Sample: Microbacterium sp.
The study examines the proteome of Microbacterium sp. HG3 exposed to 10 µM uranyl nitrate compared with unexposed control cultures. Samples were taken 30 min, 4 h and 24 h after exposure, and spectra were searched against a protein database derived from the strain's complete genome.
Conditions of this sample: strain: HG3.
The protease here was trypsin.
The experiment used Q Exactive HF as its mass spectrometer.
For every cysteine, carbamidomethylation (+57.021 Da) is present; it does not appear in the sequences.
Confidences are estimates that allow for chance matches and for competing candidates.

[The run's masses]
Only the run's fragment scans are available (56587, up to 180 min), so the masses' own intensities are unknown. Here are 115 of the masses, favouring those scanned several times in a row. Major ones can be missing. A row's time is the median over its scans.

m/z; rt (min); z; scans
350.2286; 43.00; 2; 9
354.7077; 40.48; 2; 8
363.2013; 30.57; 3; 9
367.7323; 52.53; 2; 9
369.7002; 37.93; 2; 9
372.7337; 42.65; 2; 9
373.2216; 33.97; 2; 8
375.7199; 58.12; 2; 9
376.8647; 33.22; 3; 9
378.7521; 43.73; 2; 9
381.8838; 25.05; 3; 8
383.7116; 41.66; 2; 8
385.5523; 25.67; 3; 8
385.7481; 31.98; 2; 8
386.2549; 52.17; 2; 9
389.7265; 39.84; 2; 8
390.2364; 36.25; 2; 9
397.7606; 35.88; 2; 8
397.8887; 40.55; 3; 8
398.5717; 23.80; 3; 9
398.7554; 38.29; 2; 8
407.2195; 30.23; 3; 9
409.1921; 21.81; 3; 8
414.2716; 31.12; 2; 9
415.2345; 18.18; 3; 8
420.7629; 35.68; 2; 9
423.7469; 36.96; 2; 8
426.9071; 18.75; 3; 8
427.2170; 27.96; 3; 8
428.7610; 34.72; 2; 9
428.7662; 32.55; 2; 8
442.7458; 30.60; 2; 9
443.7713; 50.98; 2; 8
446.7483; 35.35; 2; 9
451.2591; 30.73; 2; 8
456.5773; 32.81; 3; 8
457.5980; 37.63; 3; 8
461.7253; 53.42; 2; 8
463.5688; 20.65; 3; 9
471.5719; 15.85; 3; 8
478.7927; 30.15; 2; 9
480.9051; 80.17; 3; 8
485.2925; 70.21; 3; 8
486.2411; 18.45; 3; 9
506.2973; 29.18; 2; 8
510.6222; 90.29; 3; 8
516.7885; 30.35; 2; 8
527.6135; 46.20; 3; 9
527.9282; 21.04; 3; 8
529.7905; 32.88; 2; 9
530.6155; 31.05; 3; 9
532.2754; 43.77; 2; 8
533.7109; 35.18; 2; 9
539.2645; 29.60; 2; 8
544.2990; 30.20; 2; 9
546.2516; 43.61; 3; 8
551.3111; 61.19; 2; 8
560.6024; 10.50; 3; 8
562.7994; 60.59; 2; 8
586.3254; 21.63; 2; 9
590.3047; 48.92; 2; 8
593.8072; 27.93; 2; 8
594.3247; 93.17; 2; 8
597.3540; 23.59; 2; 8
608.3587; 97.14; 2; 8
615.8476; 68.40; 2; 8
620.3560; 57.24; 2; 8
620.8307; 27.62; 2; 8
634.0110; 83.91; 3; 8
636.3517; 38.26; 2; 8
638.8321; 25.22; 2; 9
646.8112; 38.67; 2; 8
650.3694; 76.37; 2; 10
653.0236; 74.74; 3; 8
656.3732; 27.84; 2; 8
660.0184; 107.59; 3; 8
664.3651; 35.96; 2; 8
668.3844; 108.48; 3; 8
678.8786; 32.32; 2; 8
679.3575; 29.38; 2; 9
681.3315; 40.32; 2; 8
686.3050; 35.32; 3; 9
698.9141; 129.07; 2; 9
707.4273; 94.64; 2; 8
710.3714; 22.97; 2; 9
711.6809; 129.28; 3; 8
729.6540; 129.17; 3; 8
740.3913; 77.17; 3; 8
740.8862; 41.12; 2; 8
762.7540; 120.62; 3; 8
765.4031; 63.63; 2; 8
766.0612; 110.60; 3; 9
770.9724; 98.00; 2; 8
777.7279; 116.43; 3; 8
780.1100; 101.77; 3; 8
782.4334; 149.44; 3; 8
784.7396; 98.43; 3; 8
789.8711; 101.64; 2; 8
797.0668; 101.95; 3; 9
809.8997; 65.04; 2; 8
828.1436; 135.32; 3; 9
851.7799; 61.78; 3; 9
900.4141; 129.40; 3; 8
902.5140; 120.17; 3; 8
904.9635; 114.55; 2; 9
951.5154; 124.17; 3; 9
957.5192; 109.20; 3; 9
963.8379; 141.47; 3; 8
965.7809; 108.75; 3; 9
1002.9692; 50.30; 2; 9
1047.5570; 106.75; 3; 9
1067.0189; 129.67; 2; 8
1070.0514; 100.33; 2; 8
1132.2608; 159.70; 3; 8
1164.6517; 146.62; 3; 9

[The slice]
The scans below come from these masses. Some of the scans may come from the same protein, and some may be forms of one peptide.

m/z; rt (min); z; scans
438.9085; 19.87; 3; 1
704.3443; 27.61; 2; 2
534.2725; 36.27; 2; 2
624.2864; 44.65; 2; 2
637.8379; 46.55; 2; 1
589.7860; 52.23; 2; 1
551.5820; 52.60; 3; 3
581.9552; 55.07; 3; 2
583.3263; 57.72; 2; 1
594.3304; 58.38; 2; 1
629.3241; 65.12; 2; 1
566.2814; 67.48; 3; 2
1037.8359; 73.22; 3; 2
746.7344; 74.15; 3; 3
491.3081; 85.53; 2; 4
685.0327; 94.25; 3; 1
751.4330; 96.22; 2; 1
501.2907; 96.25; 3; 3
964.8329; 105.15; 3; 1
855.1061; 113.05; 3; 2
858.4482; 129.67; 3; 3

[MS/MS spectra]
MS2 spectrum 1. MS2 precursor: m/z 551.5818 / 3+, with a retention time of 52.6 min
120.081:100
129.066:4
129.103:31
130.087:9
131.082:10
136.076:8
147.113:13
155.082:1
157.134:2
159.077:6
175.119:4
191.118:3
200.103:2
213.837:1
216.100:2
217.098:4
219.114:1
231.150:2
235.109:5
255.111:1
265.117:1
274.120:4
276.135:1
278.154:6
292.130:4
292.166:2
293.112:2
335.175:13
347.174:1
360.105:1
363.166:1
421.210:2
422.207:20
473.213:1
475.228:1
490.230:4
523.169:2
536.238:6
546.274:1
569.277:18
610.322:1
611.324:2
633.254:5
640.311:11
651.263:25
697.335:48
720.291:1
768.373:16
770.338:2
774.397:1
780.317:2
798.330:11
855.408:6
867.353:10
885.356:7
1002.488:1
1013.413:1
Sequence: KYEDDFSAGAFSGMK
Confidence in the match: 99%
Peaks accounted for:
y1: 147.113
y2: 278.154
y3: 335.175
y4: 422.207
y5: 569.277
y6: 640.311
y7: 697.335
y8: 768.373
y9: 855.408
b2: 292.166
b3: 421.210
b4: 536.238
b5: 651.263
b6: 798.330
b7: 885.356
b9: 1013.413
y1-H2O: 129.103
y1-NH3: 130.087
y5-H2O++: 276.135
b5-H2O: 633.254
b6-H2O: 780.317
b7-H2O: 867.353
a6: 770.338
int. AG: 129.066
int. SA-CO: 131.082
int. SA: 159.077
int. AF-CO: 191.118
int. AGA: 200.103
int. SAG: 216.100
int. FS-H2O: 217.098
int. AF: 219.114
int. FS: 235.109
int. YE-CO: 265.117
int. FSG-H2O: 274.120
int. FSG: 292.130
int. YE: 293.112
int. AGAF: 347.174
int. EDD: 360.105
int. FSAG: 363.166
int. YEDD: 523.169
F immonium: 120.081
Y immonium: 136.076

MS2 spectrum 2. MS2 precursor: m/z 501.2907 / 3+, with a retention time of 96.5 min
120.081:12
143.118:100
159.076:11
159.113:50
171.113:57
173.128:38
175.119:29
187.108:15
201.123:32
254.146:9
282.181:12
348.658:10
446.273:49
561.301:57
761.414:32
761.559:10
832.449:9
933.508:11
Sequence: AVVSLVTASLDSLAR
Confidence in the match: 99%
Peaks accounted for:
y1: 175.119
y4: 446.273
y5: 561.301
y7: 761.414
y8: 832.449
y9: 933.508
b2: 171.113
a2: 143.118
int. AS: 159.076
int. VS-CO: 159.113
int. SL-CO: 173.128
int. VS: 187.108
int. SL: 201.123

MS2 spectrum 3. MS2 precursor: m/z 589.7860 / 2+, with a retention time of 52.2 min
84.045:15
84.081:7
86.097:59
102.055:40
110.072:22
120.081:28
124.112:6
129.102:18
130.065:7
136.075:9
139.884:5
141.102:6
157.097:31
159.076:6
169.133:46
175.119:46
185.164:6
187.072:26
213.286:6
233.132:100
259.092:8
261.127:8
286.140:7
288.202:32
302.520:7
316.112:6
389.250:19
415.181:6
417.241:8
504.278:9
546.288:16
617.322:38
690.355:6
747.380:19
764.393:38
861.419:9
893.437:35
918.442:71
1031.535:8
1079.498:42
Sequence: VGEEFAEELR
Confidence in the match: 99%
Peaks accounted for:
y1: 175.119
y2: 288.202
y3: 417.241
y4: 546.288
y5: 617.322
y6: 764.393
y7: 893.437
y9: 1079.498
b2: 157.097
b3: 286.140
b4: 415.181
a2: 129.102
int. GE-CO: 159.076
int. GE: 187.072
int. EE: 259.092
int. GEE: 316.112
E-H2O immonium: 84.045
L/I immonium: 86.097
E immonium: 102.055
F immonium: 120.081

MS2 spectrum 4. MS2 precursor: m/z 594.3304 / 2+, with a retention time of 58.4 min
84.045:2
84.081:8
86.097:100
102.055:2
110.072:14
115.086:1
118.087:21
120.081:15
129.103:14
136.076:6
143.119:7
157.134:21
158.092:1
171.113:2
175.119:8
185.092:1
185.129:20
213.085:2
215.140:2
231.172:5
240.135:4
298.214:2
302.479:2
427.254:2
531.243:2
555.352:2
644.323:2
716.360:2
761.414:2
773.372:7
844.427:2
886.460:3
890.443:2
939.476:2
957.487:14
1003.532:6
Sequence: LALEKDTEGLV
Confidence in the match: 99%
Peaks accounted for:
y1: 118.087
y2: 231.172
y7: 761.414
y8: 890.443
y9: 1003.532
b2: 185.129
b3: 298.214
b4: 427.254
b5: 555.352
b9: 957.487
b9-H2O: 939.476
a2: 157.134
int. GL-CO: 143.119
int. GL: 171.113
E-H2O immonium: 84.045
K-NH3 immonium: 84.081
L/I immonium: 86.097
E immonium: 102.055

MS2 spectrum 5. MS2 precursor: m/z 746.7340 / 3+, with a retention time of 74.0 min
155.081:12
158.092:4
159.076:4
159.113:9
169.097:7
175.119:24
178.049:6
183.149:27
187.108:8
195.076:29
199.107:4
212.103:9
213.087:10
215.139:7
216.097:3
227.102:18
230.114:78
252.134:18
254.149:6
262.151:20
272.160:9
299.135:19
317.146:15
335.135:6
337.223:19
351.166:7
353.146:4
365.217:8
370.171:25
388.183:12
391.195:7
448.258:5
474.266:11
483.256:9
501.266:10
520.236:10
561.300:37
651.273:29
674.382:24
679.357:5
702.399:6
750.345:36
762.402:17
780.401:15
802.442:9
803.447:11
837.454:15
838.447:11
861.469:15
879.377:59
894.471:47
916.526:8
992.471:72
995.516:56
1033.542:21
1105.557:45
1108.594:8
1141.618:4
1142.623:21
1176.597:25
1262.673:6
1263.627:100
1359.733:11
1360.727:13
Sequence: VSGAQVHTVPGPITGYLSGLER
Confidence in the match: 99%
Peaks accounted for:
y1: 175.119
y4: 474.266
y5: 561.300
y6: 674.382
y7: 837.454
y8: 894.471
y9: 995.516
y10: 1108.594
y12: 1262.673
y13: 1359.733
b2: 187.108
b7: 679.357
b8: 780.401
b11: 1033.542
y1-NH3: 158.092
b2-H2O: 169.097
a2: 159.113
int. SGA: 216.097
int. PGP: 252.134
int. VPG: 254.149
int. ITG: 272.160
int. PGPI: 365.217
y13 isotope: 1360.727
Apparently also in the isolation window: TQSALLEVMEESR [z=2] - b2 230.114, y2 262.151, b3 317.146, b4 388.183, y3 391.195, b5 501.266, y4 520.236, y5 651.273, y6 750.345, y8 992.471, y9 1105.557, y10 1176.597, y11 1263.627

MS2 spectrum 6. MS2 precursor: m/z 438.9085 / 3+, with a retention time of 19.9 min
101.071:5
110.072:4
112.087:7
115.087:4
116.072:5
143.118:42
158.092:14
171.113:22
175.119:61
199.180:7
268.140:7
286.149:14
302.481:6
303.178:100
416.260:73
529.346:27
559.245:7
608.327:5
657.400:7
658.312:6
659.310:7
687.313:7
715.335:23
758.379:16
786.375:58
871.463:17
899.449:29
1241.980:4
Sequence: VADRTDGALIGAR
Confidence in the match: 99%
Peaks accounted for:
y1: 175.119
y3: 303.178
y4: 416.260
y5: 529.346
y7: 657.400
y12++: 608.327
b2: 171.113
b6: 658.312
b7: 715.335
b8: 786.375
b9: 899.449
y1-NH3: 158.092
y3-NH3: 286.149
a2: 143.118
a8: 758.379
a9: 871.463
R-NH3 immonium: 112.087

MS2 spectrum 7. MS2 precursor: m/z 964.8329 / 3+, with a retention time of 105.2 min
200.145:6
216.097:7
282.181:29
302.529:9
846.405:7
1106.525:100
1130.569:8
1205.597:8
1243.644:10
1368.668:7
Sequence: SGAATVSEVSALGIPALYVPYSVGNGEQR
Confidence in the match: 90%
Peaks accounted for:
y8: 846.405
y10: 1106.525
y11: 1205.597
y12: 1368.668
b3: 216.097
b13: 1130.569
b14: 1243.644
int. IPA: 282.181

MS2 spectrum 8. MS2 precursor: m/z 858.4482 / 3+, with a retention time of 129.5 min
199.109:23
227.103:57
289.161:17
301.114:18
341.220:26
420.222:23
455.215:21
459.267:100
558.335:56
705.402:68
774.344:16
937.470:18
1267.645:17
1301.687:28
Sequence: IQDGQVVIPELDGFDELFVGINR
Confidence in the match: 60%
Next best: another sequence or form, probability 40%
Peaks accounted for:
y2: 289.161
y4: 459.267
y5: 558.335
y6: 705.402
int. PE-CO: 199.109
int. PE: 227.103
int. QDG: 301.114
int. PELD: 455.215

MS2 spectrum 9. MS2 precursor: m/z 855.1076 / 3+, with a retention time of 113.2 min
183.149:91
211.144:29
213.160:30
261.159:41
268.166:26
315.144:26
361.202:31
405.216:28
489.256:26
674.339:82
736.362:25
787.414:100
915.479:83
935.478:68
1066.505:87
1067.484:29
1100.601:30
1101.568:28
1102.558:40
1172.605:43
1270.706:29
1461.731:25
Sequence: no confident match

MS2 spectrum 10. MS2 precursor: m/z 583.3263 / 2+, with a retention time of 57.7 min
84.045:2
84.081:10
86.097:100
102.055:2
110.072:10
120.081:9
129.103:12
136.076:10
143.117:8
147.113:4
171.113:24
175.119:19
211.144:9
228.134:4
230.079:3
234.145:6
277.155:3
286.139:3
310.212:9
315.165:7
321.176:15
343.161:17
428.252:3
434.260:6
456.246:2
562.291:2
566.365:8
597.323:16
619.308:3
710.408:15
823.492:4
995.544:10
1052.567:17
Sequence: LGGDIIYISSK
Confidence in the match: 99%
Peaks accounted for:
y1: 147.113
y2: 234.145
y3: 321.176
y4: 434.260
y5: 597.323
y6: 710.408
y7: 823.492
y9: 995.544
y10: 1052.567
b2: 171.113
b3: 228.134
b4: 343.161
b5: 456.246
y1-H2O: 129.103
a2: 143.117
a4: 315.165
a5: 428.252
int. GGD: 230.079
int. IY: 277.155
int. GDI: 286.139
K-NH3 immonium: 84.081
L/I immonium: 86.097
Y immonium: 136.076

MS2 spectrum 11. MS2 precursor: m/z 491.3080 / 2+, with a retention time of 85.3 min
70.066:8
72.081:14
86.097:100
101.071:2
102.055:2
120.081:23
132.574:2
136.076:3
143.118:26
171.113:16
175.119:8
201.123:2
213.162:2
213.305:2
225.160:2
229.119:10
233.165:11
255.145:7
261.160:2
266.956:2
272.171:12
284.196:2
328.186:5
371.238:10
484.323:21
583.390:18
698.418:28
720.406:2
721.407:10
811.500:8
Sequence: GLIDVLVPR
Confidence in the match: 99%
Peaks accounted for:
y1: 175.119
y2: 272.171
y3: 371.238
y4: 484.323
y5: 583.390
y6: 698.418
y7: 811.500
b2: 171.113
b3: 284.196
y2-NH3: 255.145
a2: 143.118
int. ID-CO: 201.123
int. ID: 229.119
int. IDV: 328.186
P immonium: 70.066
V immonium: 72.081
L/I immonium: 86.097

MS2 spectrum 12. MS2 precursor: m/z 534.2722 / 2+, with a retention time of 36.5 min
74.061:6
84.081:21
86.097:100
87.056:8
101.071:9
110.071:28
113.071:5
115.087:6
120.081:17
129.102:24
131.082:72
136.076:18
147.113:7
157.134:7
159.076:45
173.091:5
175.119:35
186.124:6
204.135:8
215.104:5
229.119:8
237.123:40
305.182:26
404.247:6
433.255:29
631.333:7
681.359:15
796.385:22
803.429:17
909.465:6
Sequence: SALDNYVTGK
Confidence in the match: 99%
From: HTH cro/C1-type domain-containing protein (MLI01_06390, A0A4Y4B696, Microbacterium maritypicum)
Peaks accounted for:
y1: 147.113
y2: 204.135
y3: 305.182
y4: 404.247
y6: 681.359
y7: 796.385
y8: 909.465
b2: 159.076
y1-H2O: 129.102
y2-H2O: 186.124
a2: 131.082
int. LD: 229.119
T immonium: 74.061
K-NH3 immonium: 84.081
L/I immonium: 86.097
N immonium: 87.056
Y immonium: 136.076

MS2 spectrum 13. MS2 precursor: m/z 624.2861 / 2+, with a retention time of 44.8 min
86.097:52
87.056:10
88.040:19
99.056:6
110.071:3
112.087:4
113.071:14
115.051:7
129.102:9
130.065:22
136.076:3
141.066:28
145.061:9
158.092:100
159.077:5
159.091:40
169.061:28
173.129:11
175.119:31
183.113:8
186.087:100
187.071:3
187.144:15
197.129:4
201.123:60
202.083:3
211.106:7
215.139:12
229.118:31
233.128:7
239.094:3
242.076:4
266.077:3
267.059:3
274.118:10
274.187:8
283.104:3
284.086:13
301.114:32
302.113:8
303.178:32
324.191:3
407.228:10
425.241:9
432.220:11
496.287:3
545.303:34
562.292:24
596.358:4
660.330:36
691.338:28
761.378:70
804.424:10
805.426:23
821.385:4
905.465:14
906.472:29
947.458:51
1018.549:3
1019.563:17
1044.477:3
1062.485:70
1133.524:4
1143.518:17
Sequence: NADWTDIEQR
Confidence in the match: 99%
Peaks accounted for:
y1: 175.119
y2: 303.178
y3: 432.220
y4: 545.303
y5: 660.330
y6: 761.378
y7: 947.458
y8: 1062.485
y9: 1133.524
b2: 186.087
b3: 301.114
y8-H2O: 1044.477
b2-NH3: 169.061
b3-H2O: 283.104
b3-NH3: 284.086
a1: 87.056
a2: 158.092
int. AD-CO: 159.077
int. AD: 187.071
int. DW-CO: 274.118
int. DW: 302.113
L/I immonium: 86.097
D immonium: 88.040
R-NH3 immonium: 112.087
W immonium: 159.091
Apparently also in the isolation window: EVLTIEGSVGSR [z=2] - b2 229.118, y6 562.292, y7 691.338, y8 804.424, y9 905.465, y10 1018.549

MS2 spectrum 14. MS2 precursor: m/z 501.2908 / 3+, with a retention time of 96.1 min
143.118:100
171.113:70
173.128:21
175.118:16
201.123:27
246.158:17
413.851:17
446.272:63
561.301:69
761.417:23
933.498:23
The same precursor as scan 2 and at about the same time. The peaks in common include scan 2's b2, y1, y4, y5, y7 and y9.
Sequence: AVVSLVTASLDSLAR
Confidence in the match: 99%
Peaks accounted for:
y1: 175.118
y2: 246.158
y4: 446.272
y5: 561.301
y7: 761.417
y9: 933.498
b2: 171.113
a2: 143.118
int. SL-CO: 173.128
int. SL: 201.123

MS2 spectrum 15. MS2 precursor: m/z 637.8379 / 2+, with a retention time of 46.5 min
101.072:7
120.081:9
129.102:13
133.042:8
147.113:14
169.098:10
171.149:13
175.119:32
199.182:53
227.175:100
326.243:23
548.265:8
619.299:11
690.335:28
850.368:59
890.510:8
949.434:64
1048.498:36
Sequence: ILVVCAANVCR
Confidence in the match: 99%
From: Phosphotyrosine protein phosphatase I domain-containing protein (F6W70_12330, A0AAD3X0S6, Microbacterium maritypicum)
Peaks accounted for:
y1: 175.119
y4: 548.265
y5: 619.299
y6: 690.335
y7: 850.368
y8: 949.434
y9: 1048.498
b2: 227.175
b3: 326.243
a2: 199.182
C(cam) immonium: 133.042

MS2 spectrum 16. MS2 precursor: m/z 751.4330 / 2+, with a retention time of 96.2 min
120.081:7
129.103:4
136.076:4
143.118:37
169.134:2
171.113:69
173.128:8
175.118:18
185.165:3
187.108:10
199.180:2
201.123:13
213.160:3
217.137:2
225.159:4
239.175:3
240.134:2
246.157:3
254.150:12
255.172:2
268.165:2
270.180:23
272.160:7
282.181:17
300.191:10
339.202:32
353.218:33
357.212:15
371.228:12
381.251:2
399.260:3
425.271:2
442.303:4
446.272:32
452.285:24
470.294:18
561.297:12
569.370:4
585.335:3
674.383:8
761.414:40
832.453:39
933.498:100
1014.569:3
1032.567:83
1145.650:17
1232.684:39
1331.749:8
Same neutral mass as scan 14, at another charge and at about the same time. Shared peaks include scan 14's b2, y1, y2, y4, y5, y7 and y9.
Sequence: AVVSLVTASLDSLAR
Confidence in the match: 99%
Peaks accounted for:
y1: 175.118
y2: 246.157
y4: 446.272
y5: 561.297
y6: 674.383
y7: 761.414
y8: 832.453
y9: 933.498
y10: 1032.567
y11: 1145.650
y12: 1232.684
y13: 1331.749
b2: 171.113
b3: 270.180
b4: 357.212
b5: 470.294
b6: 569.370
b4-H2O: 339.202
b5-H2O: 452.285
a2: 143.118
a5: 442.303
int. SL-CO: 173.128
int. LV-CO: 185.165
int. VS: 187.108
int. SL: 201.123
int. LV: 213.160
int. VTA-H2O: 254.150
int. VTA: 272.160
int. VSL-H2O: 282.181
int. VSL: 300.191
int. VVSL: 399.260

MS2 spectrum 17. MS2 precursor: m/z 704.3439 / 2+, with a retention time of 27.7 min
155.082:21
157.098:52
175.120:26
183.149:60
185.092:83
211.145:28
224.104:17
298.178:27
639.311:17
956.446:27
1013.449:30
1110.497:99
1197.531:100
Sequence: IPSPGSTETAYER
Confidence in the match: 99%
From: Histidine kinase (MLI01_11930, A0A4Y4B3I9, Microbacterium maritypicum)
Peaks accounted for:
y1: 175.120
y5: 639.311
y8: 956.446
y9: 1013.449
y10: 1110.497
y11: 1197.531
b2: 211.145
b3: 298.178
a2: 183.149
int. PG: 155.082
int. PS-CO: 157.098
int. PS: 185.092

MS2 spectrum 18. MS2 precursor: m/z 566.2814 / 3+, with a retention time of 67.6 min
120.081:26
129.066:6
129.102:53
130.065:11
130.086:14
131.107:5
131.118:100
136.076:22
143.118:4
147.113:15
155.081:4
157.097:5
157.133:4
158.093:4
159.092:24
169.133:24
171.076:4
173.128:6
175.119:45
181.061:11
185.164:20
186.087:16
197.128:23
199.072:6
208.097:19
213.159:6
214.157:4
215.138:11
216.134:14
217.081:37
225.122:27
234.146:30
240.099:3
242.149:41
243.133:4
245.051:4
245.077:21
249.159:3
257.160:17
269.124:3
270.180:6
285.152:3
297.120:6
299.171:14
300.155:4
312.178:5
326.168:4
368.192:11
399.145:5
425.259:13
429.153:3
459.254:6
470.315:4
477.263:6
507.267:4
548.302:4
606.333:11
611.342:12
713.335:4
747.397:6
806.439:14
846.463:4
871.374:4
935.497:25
Sequence: not identified

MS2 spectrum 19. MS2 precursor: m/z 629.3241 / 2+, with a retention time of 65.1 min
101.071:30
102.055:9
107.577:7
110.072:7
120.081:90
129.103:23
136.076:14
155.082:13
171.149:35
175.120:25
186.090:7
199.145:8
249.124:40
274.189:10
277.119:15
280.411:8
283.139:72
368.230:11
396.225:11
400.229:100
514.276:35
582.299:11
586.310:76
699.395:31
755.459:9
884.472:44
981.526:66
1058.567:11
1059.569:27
Sequence: FEPGQIWPAGR
Confidence in the match: 99%
Peaks accounted for:
y1: 175.120
y4: 400.229
y5: 586.310
y6: 699.395
y8: 884.472
y9: 981.526
b2: 277.119
a2: 249.124
int. PG: 155.082
int. PGQ: 283.139
int. PGQI: 396.225
Q immonium: 101.071
E immonium: 102.055
F immonium: 120.081

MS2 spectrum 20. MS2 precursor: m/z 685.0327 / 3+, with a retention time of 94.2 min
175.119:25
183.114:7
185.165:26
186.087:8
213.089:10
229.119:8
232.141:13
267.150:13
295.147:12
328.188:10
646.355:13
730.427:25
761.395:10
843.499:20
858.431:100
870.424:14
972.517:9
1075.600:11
Sequence: LVDLADAGDIVLPDGEVVSR
Confidence in the match: 90%
Peaks accounted for:
y1: 175.119
y6: 646.355
y8: 858.431
b3: 328.188
b9: 870.424
a2: 185.165
int. PD: 213.089
int. DL: 229.119

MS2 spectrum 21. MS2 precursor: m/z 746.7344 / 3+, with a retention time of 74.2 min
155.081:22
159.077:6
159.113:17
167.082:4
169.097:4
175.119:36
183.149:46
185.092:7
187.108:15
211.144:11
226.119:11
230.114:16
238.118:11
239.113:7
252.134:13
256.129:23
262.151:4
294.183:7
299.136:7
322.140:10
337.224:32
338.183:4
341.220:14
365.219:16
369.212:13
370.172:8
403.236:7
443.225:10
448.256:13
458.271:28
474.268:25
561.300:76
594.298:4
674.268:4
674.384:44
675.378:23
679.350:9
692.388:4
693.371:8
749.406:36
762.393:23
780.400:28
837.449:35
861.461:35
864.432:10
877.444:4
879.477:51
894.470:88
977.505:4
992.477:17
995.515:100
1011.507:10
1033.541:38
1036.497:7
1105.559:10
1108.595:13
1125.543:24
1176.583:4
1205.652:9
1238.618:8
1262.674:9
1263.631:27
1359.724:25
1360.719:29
Same precursor as scan 5 and at about the same time. Recurring here: scan 5's y5, y6, y7, y8, y9, y10, y12 and y13.
Sequence: VSGAQVHTVPGPITGYLSGLER
Confidence in the match: 99%
Peaks accounted for:
y1: 175.119
y4: 474.268
y5: 561.300
y6: 674.384
y7: 837.449
y8: 894.470
y9: 995.515
y10: 1108.595
y11: 1205.652
y12: 1262.674
y13: 1359.724
b2: 187.108
b5: 443.225
b7: 679.350
b8: 780.400
b9: 879.477
b11: 1033.541
y8-NH3: 877.444
y9-H2O: 977.505
b2-H2O: 169.097
b3-H2O: 226.119
b8-H2O: 762.393
b9-H2O: 861.461
a2: 159.113
int. PG: 155.081
int. TG: 159.077
int. PI-CO: 183.149
int. PI: 211.144
int. HT: 239.113
int. PGP: 252.134
int. TGY: 322.140
int. VHT: 338.183
int. PGPI: 365.219
int. GPIT: 369.212
y13 isotope: 1360.719

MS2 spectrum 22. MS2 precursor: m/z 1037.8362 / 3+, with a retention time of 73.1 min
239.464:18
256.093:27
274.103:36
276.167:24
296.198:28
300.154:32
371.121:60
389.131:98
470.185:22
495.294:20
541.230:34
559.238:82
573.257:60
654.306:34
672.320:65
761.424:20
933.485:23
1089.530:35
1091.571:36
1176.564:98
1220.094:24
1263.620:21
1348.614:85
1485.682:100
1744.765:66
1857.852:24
Sequence: not identified

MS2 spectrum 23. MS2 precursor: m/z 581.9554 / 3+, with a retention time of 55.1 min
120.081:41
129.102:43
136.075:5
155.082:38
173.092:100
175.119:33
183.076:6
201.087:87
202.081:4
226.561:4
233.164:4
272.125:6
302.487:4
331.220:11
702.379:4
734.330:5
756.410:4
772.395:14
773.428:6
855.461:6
Sequence: AEAEGDDAIVAEIERR
Confidence in the match: 90%
Peaks accounted for:
y1: 175.119
y2: 331.220
y6: 773.428
y14++: 772.395
b2: 201.087
b3: 272.125
b2-H2O: 183.076
a2: 173.092

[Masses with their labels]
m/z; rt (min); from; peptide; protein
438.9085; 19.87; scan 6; VADRTDGALIGAR; -
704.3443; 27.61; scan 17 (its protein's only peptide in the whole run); IPSPGSTETAYER; Histidine kinase (A0A4Y4B3I9) (rests on one peptide)
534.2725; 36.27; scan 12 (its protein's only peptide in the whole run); SALDNYVTGK; HTH cro/C1-type domain-containing protein (A0A4Y4B696) (rests on one peptide)
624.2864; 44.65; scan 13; NADWTDIEQR; -
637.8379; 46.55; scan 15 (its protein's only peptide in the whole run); ILVVCAANVCR; Phosphotyrosine protein phosphatase I domain-containing protein (A0AAD3X0S6) (rests on one peptide)
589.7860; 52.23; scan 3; VGEEFAEELR; -
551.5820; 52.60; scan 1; KYEDDFSAGAFSGMK; -
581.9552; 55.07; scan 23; AEAEGDDAIVAEIERR; -
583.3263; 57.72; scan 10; LGGDIIYISSK; -
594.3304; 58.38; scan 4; LALEKDTEGLV; -
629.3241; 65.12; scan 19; FEPGQIWPAGR; -
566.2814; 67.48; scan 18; no label; -
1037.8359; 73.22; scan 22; no label; -
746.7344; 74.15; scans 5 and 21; VSGAQVHTVPGPITGYLSGLER; -
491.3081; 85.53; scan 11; GLIDVLVPR; -
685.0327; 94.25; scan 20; LVDLADAGDIVLPDGEVVSR; -
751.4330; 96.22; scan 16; AVVSLVTASLDSLAR; -
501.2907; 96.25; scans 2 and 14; AVVSLVTASLDSLAR; -
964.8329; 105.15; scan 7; SGAATVSEVSALGIPALYVPYSVGNGEQR; -
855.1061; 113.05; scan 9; no label; -
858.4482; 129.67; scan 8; IQDGQVVIPELDGFDELFVGINR (uncertain); -